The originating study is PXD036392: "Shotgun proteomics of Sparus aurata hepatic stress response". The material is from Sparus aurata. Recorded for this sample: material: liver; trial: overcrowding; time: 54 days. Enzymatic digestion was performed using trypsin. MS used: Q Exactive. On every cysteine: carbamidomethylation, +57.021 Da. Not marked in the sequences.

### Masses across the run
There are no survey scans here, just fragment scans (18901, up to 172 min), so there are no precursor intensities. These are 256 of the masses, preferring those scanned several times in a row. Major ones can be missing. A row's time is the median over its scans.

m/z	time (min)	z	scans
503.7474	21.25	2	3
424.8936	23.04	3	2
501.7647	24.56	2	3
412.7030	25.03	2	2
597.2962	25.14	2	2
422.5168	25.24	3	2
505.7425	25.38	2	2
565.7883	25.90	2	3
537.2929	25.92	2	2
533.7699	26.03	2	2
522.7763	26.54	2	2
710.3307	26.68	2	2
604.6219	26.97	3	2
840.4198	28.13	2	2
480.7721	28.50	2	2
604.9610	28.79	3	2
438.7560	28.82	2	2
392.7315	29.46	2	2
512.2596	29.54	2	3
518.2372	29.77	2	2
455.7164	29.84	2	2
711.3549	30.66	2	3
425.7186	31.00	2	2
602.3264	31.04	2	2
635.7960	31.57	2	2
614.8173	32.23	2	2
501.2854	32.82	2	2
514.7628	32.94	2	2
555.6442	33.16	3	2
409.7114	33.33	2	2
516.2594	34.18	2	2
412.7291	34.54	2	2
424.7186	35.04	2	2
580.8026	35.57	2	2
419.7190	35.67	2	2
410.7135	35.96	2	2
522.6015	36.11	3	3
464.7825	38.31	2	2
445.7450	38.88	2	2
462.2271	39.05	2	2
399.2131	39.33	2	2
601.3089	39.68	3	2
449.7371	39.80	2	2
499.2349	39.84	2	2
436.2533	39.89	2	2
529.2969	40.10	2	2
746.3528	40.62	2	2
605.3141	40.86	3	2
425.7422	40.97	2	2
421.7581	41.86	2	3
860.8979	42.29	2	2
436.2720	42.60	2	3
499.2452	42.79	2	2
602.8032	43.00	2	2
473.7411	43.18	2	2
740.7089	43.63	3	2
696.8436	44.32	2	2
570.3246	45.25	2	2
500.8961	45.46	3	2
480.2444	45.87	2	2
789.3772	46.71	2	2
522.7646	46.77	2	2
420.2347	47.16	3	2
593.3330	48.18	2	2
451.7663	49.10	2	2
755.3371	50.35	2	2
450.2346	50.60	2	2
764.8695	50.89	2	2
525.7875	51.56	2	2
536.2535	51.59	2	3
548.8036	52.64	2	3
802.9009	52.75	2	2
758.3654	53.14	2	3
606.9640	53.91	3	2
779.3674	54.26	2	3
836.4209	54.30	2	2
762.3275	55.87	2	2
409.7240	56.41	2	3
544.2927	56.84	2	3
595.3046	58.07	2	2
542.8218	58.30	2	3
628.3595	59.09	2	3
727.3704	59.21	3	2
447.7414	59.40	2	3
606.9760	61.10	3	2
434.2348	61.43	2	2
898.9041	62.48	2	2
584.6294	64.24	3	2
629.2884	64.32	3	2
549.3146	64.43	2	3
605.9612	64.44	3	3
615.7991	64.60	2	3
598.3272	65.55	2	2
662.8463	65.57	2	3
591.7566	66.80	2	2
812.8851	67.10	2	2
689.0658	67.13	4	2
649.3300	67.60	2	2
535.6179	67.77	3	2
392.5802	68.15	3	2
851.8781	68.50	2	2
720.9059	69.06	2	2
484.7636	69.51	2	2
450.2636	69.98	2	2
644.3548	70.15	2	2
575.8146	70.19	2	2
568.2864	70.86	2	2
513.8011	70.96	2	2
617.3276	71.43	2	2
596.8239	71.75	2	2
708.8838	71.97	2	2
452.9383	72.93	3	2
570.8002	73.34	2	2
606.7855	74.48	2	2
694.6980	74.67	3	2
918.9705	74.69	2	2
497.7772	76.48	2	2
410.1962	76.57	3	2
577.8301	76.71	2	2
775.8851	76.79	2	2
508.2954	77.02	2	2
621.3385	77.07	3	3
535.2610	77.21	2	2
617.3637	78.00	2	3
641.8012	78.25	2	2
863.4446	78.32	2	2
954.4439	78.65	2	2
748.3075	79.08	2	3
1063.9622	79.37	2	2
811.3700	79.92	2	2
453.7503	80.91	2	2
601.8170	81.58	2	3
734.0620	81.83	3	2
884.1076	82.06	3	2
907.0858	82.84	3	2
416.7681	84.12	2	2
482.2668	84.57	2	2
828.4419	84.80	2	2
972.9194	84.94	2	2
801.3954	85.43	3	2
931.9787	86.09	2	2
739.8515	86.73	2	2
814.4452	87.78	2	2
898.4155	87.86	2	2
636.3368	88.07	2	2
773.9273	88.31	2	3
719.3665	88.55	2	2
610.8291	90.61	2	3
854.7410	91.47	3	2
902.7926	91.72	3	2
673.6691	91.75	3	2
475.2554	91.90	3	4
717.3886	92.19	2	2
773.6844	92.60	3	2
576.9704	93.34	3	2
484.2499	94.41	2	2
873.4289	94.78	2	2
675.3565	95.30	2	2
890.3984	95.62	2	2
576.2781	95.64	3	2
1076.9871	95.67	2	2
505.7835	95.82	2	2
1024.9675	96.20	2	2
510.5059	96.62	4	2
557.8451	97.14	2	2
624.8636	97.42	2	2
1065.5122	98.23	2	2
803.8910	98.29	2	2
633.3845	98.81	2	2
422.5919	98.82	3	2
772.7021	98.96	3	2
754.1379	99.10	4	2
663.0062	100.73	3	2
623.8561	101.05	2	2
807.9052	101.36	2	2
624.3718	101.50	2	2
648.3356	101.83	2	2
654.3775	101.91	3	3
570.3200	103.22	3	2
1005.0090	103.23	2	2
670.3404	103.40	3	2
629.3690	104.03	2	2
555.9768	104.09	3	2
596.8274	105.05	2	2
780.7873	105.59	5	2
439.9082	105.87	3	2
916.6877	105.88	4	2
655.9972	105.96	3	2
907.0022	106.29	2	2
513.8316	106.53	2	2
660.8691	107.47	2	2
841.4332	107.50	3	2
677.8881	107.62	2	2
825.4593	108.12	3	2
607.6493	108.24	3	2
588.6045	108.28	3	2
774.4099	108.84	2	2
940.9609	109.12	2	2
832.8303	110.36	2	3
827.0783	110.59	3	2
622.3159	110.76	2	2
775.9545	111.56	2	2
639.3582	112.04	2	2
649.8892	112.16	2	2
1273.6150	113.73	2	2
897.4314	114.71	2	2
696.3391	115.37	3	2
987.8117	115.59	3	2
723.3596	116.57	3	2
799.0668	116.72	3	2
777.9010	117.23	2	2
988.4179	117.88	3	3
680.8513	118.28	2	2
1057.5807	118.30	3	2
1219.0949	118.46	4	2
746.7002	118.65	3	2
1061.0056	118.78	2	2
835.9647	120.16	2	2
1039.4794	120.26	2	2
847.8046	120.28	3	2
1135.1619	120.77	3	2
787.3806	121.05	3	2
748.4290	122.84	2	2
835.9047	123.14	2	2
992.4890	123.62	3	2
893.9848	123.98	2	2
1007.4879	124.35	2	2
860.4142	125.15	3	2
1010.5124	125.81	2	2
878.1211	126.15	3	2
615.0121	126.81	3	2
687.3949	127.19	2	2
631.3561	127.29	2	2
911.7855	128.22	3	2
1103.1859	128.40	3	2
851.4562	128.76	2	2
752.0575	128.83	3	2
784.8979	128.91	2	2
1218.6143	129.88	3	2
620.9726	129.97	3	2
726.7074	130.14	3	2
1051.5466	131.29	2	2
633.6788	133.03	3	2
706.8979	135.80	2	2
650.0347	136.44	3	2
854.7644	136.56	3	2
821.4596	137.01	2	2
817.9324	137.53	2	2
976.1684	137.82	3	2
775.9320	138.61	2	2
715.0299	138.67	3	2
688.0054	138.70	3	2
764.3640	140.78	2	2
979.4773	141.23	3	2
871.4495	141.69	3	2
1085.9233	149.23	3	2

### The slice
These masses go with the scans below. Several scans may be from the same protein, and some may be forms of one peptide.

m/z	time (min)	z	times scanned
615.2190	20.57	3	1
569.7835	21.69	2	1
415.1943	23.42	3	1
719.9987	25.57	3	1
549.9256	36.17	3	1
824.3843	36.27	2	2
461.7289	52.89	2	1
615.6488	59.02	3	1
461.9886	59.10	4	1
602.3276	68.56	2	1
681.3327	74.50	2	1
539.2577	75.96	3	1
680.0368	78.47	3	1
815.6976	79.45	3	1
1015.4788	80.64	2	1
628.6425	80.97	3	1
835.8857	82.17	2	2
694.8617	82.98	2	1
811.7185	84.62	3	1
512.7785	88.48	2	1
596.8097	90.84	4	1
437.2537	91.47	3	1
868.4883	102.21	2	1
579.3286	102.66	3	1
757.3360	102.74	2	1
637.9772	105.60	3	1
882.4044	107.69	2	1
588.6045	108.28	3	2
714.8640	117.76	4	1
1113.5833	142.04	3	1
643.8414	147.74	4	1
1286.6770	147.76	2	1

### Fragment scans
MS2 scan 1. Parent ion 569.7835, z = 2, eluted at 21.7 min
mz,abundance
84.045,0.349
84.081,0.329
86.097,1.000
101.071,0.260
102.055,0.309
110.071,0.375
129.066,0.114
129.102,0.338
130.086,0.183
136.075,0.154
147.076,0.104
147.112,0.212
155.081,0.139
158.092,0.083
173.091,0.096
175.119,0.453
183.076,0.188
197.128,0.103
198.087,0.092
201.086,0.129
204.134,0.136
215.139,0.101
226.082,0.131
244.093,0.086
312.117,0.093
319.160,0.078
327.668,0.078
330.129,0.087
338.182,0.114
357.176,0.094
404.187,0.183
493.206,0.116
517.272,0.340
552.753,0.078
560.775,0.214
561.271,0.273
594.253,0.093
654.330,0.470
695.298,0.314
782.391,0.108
Suggested sequence: QDLQHLNDR
Certainty: high
Fragment matches: 86.097 = Imm-L/I, 654.330 = y5, 175.119 = y1, 110.071 = Imm-H, 84.045 = Imm-Q-NH3, 517.272 = y4, 561.271 = precursor-NH3²⁺, 101.071 = a1, 560.775 = precursor-H2O²⁺, 404.187 = y3, 226.082 = b2-H2O, 782.391 = y6, 357.176 = b3, 244.093 = b2, 158.092 = y1-NH3, 327.668 = y5²⁺

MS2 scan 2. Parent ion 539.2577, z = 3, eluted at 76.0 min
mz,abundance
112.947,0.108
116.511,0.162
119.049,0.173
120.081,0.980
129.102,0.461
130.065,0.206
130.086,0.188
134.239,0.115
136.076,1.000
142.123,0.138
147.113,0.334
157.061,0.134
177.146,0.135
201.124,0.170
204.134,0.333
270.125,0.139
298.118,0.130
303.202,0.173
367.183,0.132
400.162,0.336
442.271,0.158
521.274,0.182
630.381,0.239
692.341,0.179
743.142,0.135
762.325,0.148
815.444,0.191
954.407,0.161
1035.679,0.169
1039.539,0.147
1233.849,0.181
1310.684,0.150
Suggested sequence: FDHIFYTGNSMVGK
Certainty: fairly high
Fragment matches: 136.076 = Imm-Y, 120.081 = Imm-F, 129.102 = y1-H2O, 400.162 = b3, 147.113 = y1, 204.134 = y2, 130.086 = y1-NH3, 521.274 = y5, 692.341 = y7, 303.202 = y3

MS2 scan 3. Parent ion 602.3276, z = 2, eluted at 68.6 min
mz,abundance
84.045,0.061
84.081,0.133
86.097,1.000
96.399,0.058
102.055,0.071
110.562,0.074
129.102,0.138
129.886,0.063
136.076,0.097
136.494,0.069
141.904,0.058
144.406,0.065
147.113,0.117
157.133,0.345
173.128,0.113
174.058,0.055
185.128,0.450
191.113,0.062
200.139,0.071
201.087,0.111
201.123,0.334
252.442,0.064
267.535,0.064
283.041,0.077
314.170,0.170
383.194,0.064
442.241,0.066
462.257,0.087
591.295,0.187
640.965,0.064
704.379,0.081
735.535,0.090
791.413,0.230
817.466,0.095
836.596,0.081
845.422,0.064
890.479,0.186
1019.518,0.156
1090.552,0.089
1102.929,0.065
Suggested sequence: IAEVSIEDSIK
Certainty: high
Fragment matches: 86.097 = Imm-L/I, 185.128 = b2, 157.133 = a2, 201.123 = int(SI), 791.413 = y7, 591.295 = y5, 890.479 = y8, 314.170 = b3, 1019.518 = y9, 129.102 = y1-H2O, 84.081 = Imm-K-NH3, 147.113 = y1, 173.128 = int(SI-CO), 201.087 = int(AE), 1090.552 = y10, 462.257 = y4, 704.379 = y6, 102.055 = Imm-E, 84.045 = Imm-E-H2O

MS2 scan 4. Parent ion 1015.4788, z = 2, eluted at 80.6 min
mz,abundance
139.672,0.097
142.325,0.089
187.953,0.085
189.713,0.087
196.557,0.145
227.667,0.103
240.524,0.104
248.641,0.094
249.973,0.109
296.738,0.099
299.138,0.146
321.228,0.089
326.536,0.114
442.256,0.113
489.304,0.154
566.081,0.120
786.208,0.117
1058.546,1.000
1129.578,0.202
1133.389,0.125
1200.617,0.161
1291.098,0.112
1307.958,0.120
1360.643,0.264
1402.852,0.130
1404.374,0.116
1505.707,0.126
Suggested sequence: YYTELCAAPGNSDVTQLK
Certainty: fairly high
Fragment matches: 1058.546 = y10, 1360.643 = y13, 1129.578 = y11, 1200.617 = y12, 489.304 = y4, 299.138 = a2

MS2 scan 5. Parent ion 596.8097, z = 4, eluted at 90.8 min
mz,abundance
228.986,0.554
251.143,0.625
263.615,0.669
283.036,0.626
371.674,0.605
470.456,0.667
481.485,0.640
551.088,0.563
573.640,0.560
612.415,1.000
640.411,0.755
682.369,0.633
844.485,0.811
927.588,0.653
Suggested sequence: RVIISAPSADAPM(+15.99)FVMGVNHQK
Certainty: very low
Other possibilities: RVIISAPSADAPMFVM(+15.99)GVNHQK (very low)
Fragment matches, taking the likeliest candidate: 612.415 = a6, 640.411 = b6, 682.369 = y6

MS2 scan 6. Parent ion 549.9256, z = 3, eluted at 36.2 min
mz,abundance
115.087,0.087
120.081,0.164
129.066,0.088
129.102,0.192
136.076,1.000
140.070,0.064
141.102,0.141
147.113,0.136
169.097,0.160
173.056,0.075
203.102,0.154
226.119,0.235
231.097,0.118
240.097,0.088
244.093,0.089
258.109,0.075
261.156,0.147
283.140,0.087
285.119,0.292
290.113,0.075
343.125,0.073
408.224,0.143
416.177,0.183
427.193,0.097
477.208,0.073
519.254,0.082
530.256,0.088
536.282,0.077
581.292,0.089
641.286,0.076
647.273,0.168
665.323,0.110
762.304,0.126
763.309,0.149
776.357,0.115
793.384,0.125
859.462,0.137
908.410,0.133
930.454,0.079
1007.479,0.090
Suggested sequence: TEQGPQVDQEQFNK
Certainty: high
Fragment matches: 129.102 = y1-H2O, 416.177 = b4, 120.081 = Imm-F, 203.102 = a2, 261.156 = y2, 408.224 = y3, 147.113 = y1, 908.410 = y7, 793.384 = y6, 231.097 = b2, 776.357 = y6-NH3, 665.323 = y5, 1007.479 = y8, 283.140 = int(QGP), 519.254 = y4-NH3, 536.282 = y4, 641.286 = b6

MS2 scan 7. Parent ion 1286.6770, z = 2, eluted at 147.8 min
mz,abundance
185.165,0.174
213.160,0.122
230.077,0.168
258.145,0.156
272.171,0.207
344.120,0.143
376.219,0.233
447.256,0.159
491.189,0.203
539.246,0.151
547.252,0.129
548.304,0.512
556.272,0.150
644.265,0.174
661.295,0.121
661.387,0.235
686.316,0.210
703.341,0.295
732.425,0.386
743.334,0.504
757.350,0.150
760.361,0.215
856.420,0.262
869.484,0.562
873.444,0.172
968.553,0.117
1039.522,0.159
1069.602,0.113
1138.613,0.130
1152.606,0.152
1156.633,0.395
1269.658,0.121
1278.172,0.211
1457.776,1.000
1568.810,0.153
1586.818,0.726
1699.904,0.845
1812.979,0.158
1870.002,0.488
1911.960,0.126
Suggested sequence: VINDNFGIIEGLMSTVHAITATQK
Certainty: high
Fragment matches: 1457.776 = y14, 1699.904 = y16, 1586.818 = y15, 869.484 = y8, 548.304 = y5, 743.334 = b7-NH3, 1870.002 = y18, 1156.633 = y11, 732.425 = y7, 703.341 = b6, 856.420 = b8-NH3, 661.387 = y6, 376.219 = y3, 760.361 = b7, 1278.172 = precursor-NH3²⁺, 686.316 = b6-NH3, 491.189 = int(NDNF), 185.165 = a2, 873.444 = b8, 230.077 = int(ND), 447.256 = y4, 1812.979 = y17, 258.145 = y2-NH3, 1568.810 = y15-H2O, 539.246 = b5-NH3, 556.272 = b5, 344.120 = int(NDN), 1138.613 = y11-H2O, 1911.960 = b18, 213.160 = b2, 1269.658 = y12-H2O, 968.553 = y9, 1069.602 = y10

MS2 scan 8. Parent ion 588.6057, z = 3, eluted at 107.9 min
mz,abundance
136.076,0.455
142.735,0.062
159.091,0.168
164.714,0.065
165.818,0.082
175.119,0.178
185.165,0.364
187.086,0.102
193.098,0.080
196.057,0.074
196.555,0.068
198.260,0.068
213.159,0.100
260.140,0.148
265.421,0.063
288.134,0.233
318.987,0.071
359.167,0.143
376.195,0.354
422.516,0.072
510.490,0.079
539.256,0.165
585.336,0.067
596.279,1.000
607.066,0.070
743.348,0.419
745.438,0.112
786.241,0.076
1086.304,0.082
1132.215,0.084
Suggested sequence: LVTWYDNEFGYSNR
Certainty: fairly high
Fragment matches: 596.279 = y5, 136.076 = Imm-Y, 743.348 = y6, 185.165 = a2, 376.195 = y3, 288.134 = int(TW), 175.119 = y1, 159.091 = Imm-W, 539.256 = y4, 260.140 = int(TW-CO), 359.167 = y3-NH3, 213.159 = b2

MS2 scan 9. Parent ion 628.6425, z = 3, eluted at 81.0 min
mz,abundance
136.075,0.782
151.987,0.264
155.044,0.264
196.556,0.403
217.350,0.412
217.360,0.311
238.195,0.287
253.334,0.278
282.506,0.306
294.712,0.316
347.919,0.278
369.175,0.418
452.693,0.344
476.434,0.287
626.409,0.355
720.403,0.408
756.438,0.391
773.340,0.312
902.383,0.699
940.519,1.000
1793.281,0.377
Suggested sequence: MRQPMEEVYGAQVFAK
Certainty: low
Fragment matches: 136.075 = Imm-Y, 902.383 = b7, 720.403 = y7, 773.340 = b6

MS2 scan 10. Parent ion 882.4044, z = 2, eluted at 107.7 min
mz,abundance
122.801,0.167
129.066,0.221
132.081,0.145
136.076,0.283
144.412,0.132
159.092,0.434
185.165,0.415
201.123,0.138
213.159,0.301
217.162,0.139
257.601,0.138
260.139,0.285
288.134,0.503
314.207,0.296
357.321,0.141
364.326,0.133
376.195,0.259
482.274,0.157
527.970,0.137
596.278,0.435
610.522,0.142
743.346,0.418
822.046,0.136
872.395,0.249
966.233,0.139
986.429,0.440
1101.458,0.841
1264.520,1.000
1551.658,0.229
Same neutral mass as scan 8, at another charge and at about the same time. The peaks in common include that scan's b2, y3, y5 and y6.
Suggested sequence: LVTWYDNEFGYSNR
Certainty: high
Fragment matches: 1264.520 = y10, 1101.458 = y9, 288.134 = int(TW), 986.429 = y8, 596.278 = y5, 159.092 = Imm-W, 743.346 = y6, 185.165 = a2, 213.159 = b2, 314.207 = b3, 260.139 = int(TW-CO), 136.076 = Imm-Y, 376.195 = y3, 872.395 = y7, 1551.658 = y12, 482.274 = b4-H2O, 201.123 = int(VT)

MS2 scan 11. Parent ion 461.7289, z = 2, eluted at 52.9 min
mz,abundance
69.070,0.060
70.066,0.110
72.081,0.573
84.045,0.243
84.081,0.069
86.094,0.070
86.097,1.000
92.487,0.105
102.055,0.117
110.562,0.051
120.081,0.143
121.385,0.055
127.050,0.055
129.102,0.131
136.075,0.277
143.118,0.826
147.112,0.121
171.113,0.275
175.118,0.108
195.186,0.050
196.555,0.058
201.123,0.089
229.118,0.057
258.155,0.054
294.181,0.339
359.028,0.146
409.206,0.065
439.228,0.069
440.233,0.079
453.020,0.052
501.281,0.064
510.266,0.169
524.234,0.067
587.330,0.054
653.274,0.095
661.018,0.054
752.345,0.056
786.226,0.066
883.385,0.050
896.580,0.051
Suggested sequence: GLVEDDFK
Certainty: high
Fragment matches: 86.097 = Imm-L/I, 143.118 = a2, 72.081 = Imm-V, 294.181 = y2, 171.113 = b2, 84.045 = Imm-E-H2O, 120.081 = Imm-F, 129.102 = y1-H2O, 147.112 = y1, 102.055 = Imm-E, 653.274 = y5, 201.123 = int(VE-CO), 84.081 = Imm-K-NH3, 524.234 = y4, 409.206 = y3, 229.118 = int(VE), 752.345 = y6

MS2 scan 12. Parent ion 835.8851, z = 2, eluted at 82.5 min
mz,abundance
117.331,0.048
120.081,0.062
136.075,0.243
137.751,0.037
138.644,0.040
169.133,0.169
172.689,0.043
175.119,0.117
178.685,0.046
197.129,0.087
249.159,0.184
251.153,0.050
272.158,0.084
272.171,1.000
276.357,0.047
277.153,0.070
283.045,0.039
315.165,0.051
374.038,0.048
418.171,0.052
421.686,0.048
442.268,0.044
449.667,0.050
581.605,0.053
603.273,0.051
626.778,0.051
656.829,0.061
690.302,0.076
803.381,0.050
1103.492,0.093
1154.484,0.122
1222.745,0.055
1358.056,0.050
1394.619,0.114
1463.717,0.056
Suggested sequence: YLSGFGNELSSEDPR
Certainty: high
Fragment matches: 272.171 = y2, 136.075 = Imm-Y, 249.159 = a2, 175.119 = y1, 1394.619 = y13, 1103.492 = y10, 690.302 = y6, 277.153 = b2, 120.081 = Imm-F, 603.273 = y5, 803.381 = y7

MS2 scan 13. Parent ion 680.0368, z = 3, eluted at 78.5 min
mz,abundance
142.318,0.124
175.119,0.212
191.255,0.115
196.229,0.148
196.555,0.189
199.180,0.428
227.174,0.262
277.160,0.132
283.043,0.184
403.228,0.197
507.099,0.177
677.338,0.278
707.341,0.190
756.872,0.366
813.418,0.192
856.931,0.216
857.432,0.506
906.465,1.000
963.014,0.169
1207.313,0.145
Suggested sequence: ILVSLVQGAREEGPADVER
Certainty: fairly high
Fragment matches: 906.465 = y17²⁺, 199.180 = a2, 756.872 = y14²⁺, 227.174 = b2, 856.931 = y16²⁺, 175.119 = y1, 403.228 = y3, 813.418 = y15²⁺, 707.341 = y13²⁺, 963.014 = y18²⁺

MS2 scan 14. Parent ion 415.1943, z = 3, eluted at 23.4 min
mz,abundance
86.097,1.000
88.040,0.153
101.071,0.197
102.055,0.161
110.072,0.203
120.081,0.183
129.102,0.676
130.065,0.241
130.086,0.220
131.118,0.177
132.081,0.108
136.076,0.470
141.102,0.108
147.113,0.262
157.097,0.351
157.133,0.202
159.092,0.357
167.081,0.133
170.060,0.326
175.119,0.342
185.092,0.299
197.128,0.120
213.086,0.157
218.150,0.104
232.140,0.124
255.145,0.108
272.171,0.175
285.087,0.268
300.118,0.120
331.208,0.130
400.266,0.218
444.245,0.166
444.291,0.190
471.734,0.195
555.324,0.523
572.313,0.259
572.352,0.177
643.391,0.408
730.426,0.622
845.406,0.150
Suggested sequence: WDPDSAGDKPR
Certainty: high
Fragment matches: 159.092 = Imm-W, 175.119 = y1, 572.313 = y5, 400.266 = y3, 471.734 = y9²⁺, 272.171 = y2, 88.040 = Imm-D, 845.406 = y8, 255.145 = y2-NH3

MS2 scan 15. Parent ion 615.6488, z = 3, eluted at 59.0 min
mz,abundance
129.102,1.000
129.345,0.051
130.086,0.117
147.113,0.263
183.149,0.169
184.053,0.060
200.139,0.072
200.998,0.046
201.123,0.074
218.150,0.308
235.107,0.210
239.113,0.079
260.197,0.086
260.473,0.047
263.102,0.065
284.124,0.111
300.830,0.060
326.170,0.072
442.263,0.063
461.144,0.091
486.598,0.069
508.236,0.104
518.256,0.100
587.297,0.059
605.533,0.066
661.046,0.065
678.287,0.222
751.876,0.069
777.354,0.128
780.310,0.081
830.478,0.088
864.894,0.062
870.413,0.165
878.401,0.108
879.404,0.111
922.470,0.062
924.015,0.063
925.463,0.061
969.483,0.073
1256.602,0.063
Suggested sequence: KVDFVAGLHTVCGAGDAK
Certainty: high
Fragment matches: 129.102 = y1-H2O, 218.150 = y2, 147.113 = y1, 678.287 = y7, 777.354 = y8, 130.086 = y1-NH3, 879.404 = y9 iso1, 878.401 = y9, 508.236 = y10²⁺, 518.256 = y6, 830.478 = b8, 201.123 = y2-NH3, 326.170 = b3-NH3, 200.139 = y2-H2O, 751.876 = y15²⁺, 1256.602 = y13

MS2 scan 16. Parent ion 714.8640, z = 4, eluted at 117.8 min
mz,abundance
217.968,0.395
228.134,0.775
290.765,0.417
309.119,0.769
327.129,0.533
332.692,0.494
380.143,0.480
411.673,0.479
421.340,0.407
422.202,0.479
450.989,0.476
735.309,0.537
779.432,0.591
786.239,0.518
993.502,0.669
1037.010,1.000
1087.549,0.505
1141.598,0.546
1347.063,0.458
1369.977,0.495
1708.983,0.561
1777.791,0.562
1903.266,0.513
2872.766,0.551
Suggested sequence: EGGTIINVSSMAAFLHSPHQPVYTATK
Certainty: low
Fragment matches: 1037.010 = y19²⁺, 993.502 = y18²⁺, 779.432 = y7, 1141.598 = y10, 327.129 = b4-H2O, 332.692 = y6-H2O²⁺

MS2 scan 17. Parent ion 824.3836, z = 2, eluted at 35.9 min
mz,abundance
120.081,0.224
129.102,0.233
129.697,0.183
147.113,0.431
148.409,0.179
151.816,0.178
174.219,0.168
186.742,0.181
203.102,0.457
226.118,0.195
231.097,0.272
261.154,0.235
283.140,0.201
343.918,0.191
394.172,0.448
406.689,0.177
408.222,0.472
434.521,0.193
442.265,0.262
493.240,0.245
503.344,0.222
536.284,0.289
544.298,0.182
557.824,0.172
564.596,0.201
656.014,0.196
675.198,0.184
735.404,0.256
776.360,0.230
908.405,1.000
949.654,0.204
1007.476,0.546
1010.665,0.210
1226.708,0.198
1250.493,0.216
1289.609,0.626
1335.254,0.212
Same neutral mass as scan 6, in a different charge state and at about the same time. The peaks in common include that scan's b2, y1, y2, y3, y4, y7 and y8.
Suggested sequence: TEQGPQVDQEQFNK
Certainty: high
Fragment matches: 908.405 = y7, 1289.609 = y11, 1007.476 = y8, 408.222 = y3, 203.102 = a2, 147.113 = y1, 536.284 = y4, 231.097 = b2, 261.154 = y2, 129.102 = y1-H2O, 776.360 = y6-NH3, 120.081 = Imm-F, 283.140 = int(QGP), 226.118 = int(PQ)

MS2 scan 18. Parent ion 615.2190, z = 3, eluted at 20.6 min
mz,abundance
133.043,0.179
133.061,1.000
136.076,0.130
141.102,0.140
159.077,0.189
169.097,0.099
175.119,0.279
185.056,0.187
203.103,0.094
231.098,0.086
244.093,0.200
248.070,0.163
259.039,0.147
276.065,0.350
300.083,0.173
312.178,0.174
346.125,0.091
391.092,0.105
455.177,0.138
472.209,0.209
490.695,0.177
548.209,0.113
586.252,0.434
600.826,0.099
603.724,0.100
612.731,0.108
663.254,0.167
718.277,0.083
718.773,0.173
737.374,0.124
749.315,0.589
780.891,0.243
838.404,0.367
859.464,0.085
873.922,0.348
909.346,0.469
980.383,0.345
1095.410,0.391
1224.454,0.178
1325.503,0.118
Suggested sequence: unknown

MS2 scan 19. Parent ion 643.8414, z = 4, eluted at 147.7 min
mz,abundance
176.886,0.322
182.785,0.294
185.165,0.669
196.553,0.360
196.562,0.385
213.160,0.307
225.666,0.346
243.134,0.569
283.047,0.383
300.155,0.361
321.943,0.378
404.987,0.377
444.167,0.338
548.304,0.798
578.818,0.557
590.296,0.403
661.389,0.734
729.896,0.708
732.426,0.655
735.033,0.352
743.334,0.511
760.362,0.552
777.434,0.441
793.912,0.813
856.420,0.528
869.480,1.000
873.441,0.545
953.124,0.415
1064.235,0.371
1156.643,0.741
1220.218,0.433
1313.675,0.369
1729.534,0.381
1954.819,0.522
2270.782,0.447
The same neutral mass as scan 7, in a different charge state and at about the same time. Shared peaks include that scan's b2, b7, b8, y5, y6, y7, y8 and y11.
Suggested sequence: VINDNFGIIEGLMSTVHAITATQK
Certainty: fairly high
Fragment matches: 869.480 = y8, 793.912 = y15²⁺, 548.304 = y5, 1156.643 = y11, 661.389 = y6, 185.165 = a2, 732.426 = y7, 243.134 = int(IE), 578.818 = y11²⁺, 760.362 = b7, 873.441 = b8, 856.420 = b8-NH3, 743.334 = b7-NH3, 300.155 = int(IEG), 213.160 = b2

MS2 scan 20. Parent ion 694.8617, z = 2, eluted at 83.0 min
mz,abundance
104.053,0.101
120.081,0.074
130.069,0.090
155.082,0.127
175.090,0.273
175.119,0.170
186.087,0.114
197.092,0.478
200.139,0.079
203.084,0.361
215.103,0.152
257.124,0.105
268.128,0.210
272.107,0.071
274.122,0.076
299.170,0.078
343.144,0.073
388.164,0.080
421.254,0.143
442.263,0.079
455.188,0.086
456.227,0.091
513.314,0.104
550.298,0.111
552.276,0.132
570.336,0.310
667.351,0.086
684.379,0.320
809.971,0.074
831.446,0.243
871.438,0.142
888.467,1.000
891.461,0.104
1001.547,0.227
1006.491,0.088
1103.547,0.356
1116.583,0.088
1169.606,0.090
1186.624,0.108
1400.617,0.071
Suggested sequence: MAANLGFNGPLQR
Certainty: high
Fragment matches: 888.467 = y8, 203.084 = b2, 684.379 = y6, 570.336 = y5, 175.090 = a2, 831.446 = y7, 1001.547 = y9, 175.119 = y1, 871.438 = y8-NH3, 155.082 = int(GP), 186.087 = int(AN), 1186.624 = y11, 257.124 = int(AAN), 513.314 = y4, 104.053 = Imm-M, 1169.606 = y11-NH3, 667.351 = y6-NH3, 388.164 = b4, 299.170 = int(ANL), 274.122 = b3, 120.081 = Imm-F

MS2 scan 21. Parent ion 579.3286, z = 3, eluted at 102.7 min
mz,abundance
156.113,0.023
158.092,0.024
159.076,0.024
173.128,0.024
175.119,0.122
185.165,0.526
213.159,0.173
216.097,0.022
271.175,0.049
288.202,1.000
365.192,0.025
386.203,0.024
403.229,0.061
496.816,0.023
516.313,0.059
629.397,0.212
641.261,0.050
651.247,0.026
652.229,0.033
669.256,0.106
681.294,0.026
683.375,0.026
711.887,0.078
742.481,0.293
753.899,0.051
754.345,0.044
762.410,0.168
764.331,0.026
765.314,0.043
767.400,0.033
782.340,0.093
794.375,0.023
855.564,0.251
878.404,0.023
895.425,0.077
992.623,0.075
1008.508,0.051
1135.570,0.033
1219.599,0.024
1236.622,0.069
Suggested sequence: IVTGGSDNHLILLDLR
Certainty: high
Fragment matches: 288.202 = y2, 185.165 = a2, 742.481 = y6, 855.564 = y7, 629.397 = y5, 213.159 = b2, 762.410 = y14²⁺, 175.119 = y1, 711.887 = y13²⁺, 992.623 = y8, 403.229 = y3, 516.313 = y4, 753.899 = y14-NH3²⁺, 271.175 = y2-NH3, 683.375 = y12²⁺, 365.192 = int(NHL), 386.203 = y3-NH3, 158.092 = y1-NH3, 159.076 = int(TG), 496.816 = y8²⁺, 216.097 = int(TGG)

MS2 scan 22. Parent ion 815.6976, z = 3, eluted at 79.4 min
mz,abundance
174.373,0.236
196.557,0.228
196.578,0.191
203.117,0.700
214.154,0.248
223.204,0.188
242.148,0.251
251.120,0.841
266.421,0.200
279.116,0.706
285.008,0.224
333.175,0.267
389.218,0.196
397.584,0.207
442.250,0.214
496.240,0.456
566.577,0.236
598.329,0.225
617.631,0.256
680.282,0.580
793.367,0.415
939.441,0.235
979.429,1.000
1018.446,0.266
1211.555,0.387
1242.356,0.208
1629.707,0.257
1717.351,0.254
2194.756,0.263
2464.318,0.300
Suggested sequence: FMIQGGDFSNHNGTGGESIYGEK
Certainty: low
Fragment matches: 251.120 = a2, 279.116 = b2, 496.240 = y4, 1211.555 = y12, 333.175 = y3, 1018.446 = y20-H2O²⁺, 939.441 = y9

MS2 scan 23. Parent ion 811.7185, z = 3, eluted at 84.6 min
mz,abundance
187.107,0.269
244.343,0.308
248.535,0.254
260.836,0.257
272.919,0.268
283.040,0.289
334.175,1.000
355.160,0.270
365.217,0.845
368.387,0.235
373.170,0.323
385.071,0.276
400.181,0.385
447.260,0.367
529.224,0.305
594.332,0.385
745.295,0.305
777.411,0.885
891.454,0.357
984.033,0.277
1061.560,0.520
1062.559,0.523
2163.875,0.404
Suggested sequence: AAETEDQPTDSQVVANPEQYIK
Certainty: low
Fragment matches: 777.411 = y6, 1062.559 = y9 iso1, 1061.560 = y9, 891.454 = y7, 373.170 = b4, 745.295 = b7, 529.224 = int(PTDSQ), 355.160 = b4-H2O

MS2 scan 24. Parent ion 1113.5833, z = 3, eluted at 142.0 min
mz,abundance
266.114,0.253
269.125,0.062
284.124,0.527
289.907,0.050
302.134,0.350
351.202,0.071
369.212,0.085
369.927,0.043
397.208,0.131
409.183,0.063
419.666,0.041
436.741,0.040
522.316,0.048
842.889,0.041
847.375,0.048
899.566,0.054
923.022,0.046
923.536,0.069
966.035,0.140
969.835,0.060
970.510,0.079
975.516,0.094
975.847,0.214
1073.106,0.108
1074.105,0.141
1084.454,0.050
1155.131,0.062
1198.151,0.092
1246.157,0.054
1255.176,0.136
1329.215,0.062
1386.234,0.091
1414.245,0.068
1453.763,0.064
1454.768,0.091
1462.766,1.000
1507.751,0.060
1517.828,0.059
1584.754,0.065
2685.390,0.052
Suggested sequence: EATIPGNFNSYTISGLRPGATYEGQLISILR
Certainty: fairly high
Fragment matches: 1462.766 = y27²⁺, 284.124 = b3-H2O, 302.134 = b3, 966.035 = y18²⁺, 1255.176 = y23²⁺, 397.208 = b4-H2O, 1073.106 = y20²⁺, 1198.151 = y22²⁺, 369.212 = int(TIPG), 1414.245 = y26²⁺, 1453.763 = y27-H2O²⁺, 269.125 = int(PGN), 1517.828 = y14, 899.566 = y8, 1246.157 = y23-H2O²⁺

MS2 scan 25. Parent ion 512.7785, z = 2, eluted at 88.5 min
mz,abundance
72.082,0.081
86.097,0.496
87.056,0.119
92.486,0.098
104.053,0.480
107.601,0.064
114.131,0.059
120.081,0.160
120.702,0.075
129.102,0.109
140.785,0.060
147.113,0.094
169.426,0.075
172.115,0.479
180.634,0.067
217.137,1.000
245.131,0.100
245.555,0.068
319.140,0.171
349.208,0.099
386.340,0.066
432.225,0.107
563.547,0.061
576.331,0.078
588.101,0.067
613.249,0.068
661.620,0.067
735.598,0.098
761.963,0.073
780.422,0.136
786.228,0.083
Suggested sequence: MLGFNLTTK
Certainty: fairly high
Fragment matches: 217.137 = a2, 86.097 = Imm-L/I, 104.053 = Imm-M, 319.140 = int(GFN), 120.081 = Imm-F, 780.422 = y7, 87.056 = Imm-N, 129.102 = y1-H2O, 432.225 = int(LGFN), 245.131 = b2, 349.208 = y3, 147.113 = y1, 576.331 = y5

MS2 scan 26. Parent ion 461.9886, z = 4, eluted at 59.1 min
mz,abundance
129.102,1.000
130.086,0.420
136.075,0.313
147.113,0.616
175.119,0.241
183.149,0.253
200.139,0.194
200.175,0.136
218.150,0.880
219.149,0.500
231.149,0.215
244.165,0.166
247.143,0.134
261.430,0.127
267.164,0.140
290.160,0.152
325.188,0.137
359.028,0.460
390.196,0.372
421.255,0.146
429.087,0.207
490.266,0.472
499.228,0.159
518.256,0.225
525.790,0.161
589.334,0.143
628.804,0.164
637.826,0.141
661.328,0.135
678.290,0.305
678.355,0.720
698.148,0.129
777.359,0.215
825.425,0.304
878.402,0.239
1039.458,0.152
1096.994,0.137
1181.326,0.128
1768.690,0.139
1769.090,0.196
Same neutral mass as scan 15, in a different charge state and at about the same time. Shared peaks include that scan's y1, y2, y6, y7, y8 and y9.
Suggested sequence: KVDFVAGLHTVCGAGDAK
Certainty: high
Fragment matches: 129.102 = y1-H2O, 218.150 = y2, 147.113 = y1, 219.149 = int(FV-CO), 490.266 = b4, 130.086 = y1-NH3, 390.196 = y4, 678.290 = y7, 878.402 = y9, 518.256 = y6, 777.359 = y8, 200.139 = y2-H2O, 628.804 = y13²⁺, 525.790 = b10-H2O²⁺, 499.228 = y10-H2O²⁺, 589.334 = b5, 325.188 = b3-H2O, 200.175 = a2, 247.143 = int(FV)

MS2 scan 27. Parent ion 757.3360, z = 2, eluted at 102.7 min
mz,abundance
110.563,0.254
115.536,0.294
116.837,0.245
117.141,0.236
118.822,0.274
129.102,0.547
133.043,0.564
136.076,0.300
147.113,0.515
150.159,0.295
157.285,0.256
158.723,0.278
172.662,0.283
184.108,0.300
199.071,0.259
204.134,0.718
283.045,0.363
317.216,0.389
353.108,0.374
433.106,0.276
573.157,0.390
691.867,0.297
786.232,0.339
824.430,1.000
Suggested sequence: not identified

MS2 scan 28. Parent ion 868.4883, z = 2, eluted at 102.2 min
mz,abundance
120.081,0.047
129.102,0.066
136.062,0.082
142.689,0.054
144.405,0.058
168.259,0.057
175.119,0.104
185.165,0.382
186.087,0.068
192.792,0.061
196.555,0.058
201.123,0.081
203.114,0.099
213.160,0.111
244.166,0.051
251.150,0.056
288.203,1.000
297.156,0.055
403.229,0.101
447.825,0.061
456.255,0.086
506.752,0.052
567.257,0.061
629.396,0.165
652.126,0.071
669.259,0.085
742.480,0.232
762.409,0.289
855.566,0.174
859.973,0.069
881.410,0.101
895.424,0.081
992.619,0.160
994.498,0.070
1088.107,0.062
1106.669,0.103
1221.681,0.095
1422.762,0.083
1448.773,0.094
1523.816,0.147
The same neutral mass as scan 21, at another charge and at about the same time. Shared peaks include scan 21's y1, y2, y3, y5, y6, y7, y8 and y14²⁺.
Suggested sequence: IVTGGSDNHLILLDLR
Certainty: high
Fragment matches: 288.203 = y2, 185.165 = a2, 762.409 = y14²⁺, 742.480 = y6, 855.566 = y7, 629.396 = y5, 992.619 = y8, 1523.816 = y14, 213.160 = b2, 175.119 = y1, 1106.669 = y9, 403.229 = y3, 881.410 = b9, 1448.773 = b14, 1422.762 = y13, 201.123 = int(VT), 994.498 = b10, 859.973 = precursor-NH3²⁺, 251.150 = int(HL)

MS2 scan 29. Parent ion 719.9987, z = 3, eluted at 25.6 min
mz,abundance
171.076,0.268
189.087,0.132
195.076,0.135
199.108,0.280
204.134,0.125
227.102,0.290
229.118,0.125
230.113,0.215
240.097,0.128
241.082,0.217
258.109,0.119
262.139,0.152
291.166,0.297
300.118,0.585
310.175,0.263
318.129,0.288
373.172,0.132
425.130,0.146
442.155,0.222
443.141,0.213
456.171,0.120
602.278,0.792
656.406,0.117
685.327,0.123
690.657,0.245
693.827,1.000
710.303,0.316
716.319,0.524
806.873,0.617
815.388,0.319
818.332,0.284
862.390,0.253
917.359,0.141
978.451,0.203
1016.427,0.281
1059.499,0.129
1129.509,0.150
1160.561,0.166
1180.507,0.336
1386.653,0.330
Suggested sequence: TSEVEPEPETSSHADATVSGK
Certainty: fairly high
Fragment matches: 693.827 = y14²⁺, 806.873 = y16²⁺, 300.118 = b3-H2O, 1386.653 = y14, 291.166 = y3, 227.102 = int(EP), 318.129 = b3, 199.108 = int(EP-CO), 171.076 = b2-H2O, 862.390 = y17-H2O²⁺, 1160.561 = y12, 189.087 = b2, 1059.499 = y11, 204.134 = y2, 229.118 = int(EV), 258.109 = int(ADA)

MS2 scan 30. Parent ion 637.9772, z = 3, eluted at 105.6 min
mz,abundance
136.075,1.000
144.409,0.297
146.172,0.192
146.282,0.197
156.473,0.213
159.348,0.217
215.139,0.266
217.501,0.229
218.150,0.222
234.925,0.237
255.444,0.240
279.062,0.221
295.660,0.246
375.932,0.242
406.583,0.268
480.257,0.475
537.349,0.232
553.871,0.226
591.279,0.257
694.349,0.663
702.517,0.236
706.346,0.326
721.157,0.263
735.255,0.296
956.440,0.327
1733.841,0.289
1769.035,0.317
Suggested sequence: HTIQVDYVSYMDEIAK
Certainty: fairly high
Fragment matches: 136.075 = Imm-Y, 694.349 = b6, 480.257 = b4, 956.440 = y8, 706.346 = y6, 218.150 = y2

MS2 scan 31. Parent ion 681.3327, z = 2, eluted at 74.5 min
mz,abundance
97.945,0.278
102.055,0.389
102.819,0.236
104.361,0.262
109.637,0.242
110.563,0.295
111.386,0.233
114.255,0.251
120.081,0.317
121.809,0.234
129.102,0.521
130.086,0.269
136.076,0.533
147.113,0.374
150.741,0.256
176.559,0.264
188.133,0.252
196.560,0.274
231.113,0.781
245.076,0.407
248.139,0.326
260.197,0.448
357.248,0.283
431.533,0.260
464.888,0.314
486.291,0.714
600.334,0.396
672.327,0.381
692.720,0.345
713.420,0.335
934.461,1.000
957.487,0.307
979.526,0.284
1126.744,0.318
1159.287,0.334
Suggested sequence: QFEDELNPELK
Certainty: high
Fragment matches: 486.291 = y4, 129.102 = y1-H2O, 260.197 = y2, 600.334 = y5, 102.055 = Imm-E, 672.327 = precursor-H2O²⁺, 147.113 = y1, 713.420 = y6, 248.139 = a2, 120.081 = Imm-F, 957.487 = y8, 130.086 = y1-NH3

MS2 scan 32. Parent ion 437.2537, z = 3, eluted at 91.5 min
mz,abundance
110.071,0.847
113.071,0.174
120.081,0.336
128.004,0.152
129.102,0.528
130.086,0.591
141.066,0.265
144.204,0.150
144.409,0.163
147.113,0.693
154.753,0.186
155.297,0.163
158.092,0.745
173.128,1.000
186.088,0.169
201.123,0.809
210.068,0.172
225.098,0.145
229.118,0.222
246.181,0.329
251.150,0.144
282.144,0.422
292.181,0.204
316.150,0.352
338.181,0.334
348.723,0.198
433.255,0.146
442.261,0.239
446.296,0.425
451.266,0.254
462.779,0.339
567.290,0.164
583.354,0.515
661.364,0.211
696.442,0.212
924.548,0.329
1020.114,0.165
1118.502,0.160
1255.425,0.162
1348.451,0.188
Suggested sequence: NASIDILHSIVK
Certainty: high
Fragment matches: 173.128 = int(SI-CO), 110.071 = Imm-H, 201.123 = int(SI), 158.092 = a2, 147.113 = y1, 130.086 = y1-NH3, 129.102 = y1-H2O, 583.354 = y5, 446.296 = y4, 316.150 = int(SID), 462.779 = y8²⁺, 338.181 = int(LHS), 246.181 = y2, 924.548 = y8, 451.266 = int(ILHS), 229.118 = int(ID), 696.442 = y6, 292.181 = y5²⁺, 348.723 = y6²⁺, 186.088 = b2, 225.098 = int(HS), 251.150 = int(LH)

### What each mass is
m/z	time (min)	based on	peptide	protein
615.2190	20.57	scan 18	unknown	-
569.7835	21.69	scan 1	QDLQHLNDR	LMNB2
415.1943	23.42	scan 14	WDPDSAGDKPR	SDHB
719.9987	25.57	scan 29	TSEVEPEPETSSHADATVSGK	Ribosomal RNA processing protein 1 homolog B-like (A0A671XTA2)
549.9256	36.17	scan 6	TEQGPQVDQEQFNK	ALDH2
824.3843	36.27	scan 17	TEQGPQVDQEQFNK	ALDH2
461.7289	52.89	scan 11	GLVEDDFK	SHMT1
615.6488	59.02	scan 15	KVDFVAGLHTVCGAGDAK	HGD
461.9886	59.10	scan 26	KVDFVAGLHTVCGAGDAK	HGD
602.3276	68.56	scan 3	IAEVSIEDSIK	ANXA6
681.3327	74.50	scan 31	QFEDELNPELK	PPIL1
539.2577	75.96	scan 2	FDHIFYTGNSMVGK	aldh3a2b
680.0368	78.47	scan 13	ILVSLVQGAREEGPADVER	ANXA6
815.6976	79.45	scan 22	FMIQGGDFSNHNGTGGESIYGEK (uncertain)	PPID, if the peptide is right
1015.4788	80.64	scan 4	YYTELCAAPGNSDVTQLK	PGM2
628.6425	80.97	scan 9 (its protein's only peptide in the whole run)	MRQPMEEVYGAQVFAK (uncertain)	BPHL, if the peptide is right (rests on one peptide)
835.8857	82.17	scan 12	YLSGFGNELSSEDPR	HGD
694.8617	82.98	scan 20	MAANLGFNGPLQR	SUCLG2
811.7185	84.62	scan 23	AAETEDQPTDSQVVANPEQYIK (uncertain)	eif4e1c, if the peptide is right
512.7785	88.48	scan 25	MLGFNLTTK	SUCLG2
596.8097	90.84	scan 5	RVIISAPSADAPM(+15.99)FVMGVNHQK (only a guess)	GAPDH, if the peptide is right
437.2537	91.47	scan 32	NASIDILHSIVK	a variant or close relative of PSMD11
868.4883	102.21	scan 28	IVTGGSDNHLILLDLR	SHMT1
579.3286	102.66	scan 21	IVTGGSDNHLILLDLR	SHMT1
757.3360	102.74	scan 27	unknown	-
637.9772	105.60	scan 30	HTIQVDYVSYMDEIAK	Flavin-containing monooxygenase (A0A671V0K1)
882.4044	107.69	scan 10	LVTWYDNEFGYSNR	GAPDH
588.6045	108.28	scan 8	LVTWYDNEFGYSNR	GAPDH
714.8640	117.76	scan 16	EGGTIINVSSMAAFLHSPHQPVYTATK (uncertain)	hpgd, if the peptide is right
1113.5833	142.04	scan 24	EATIPGNFNSYTISGLRPGATYEGQLISILR	FN1
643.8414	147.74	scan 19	VINDNFGIIEGLMSTVHAITATQK	GAPDH
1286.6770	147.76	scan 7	VINDNFGIIEGLMSTVHAITATQK	GAPDH

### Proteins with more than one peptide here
- Scans 3 and 13: 2 peptides of Annexin (ANXA6, A0A671U8B3). These scans cover residues 219-229 and 486-504 of its 679 residues.
- Scans 7, 8, 10 and 19: 2 peptides of Glyceraldehyde-3-phosphate dehydrogenase (GAPDH, A0A671WIK2). These scans cover residues 161-184 and 308-321 of its 333 residues. Scan 5 may belong here too.
- Scans 11, 21 and 28: 2 peptides of Serine hydroxymethyltransferase (SHMT1, A0A671WIA5). These scans cover residues 350-365 and 413-420 of its 485 residues.
- Scans 12, 15 and 26: 2 peptides of Homogentisate 1,2-dioxygenase (HGD, A0A671WMF0). These scans cover residues 6-20 and 109-126 of its 453 residues.
- Scans 20 and 25: 2 peptides of Succinate--CoA ligase [GDP-forming] subunit beta, mitochondrial (SUCLG2, A0A671V0Y0). These scans cover residues 142-150 and 229-241 of its 453 residues.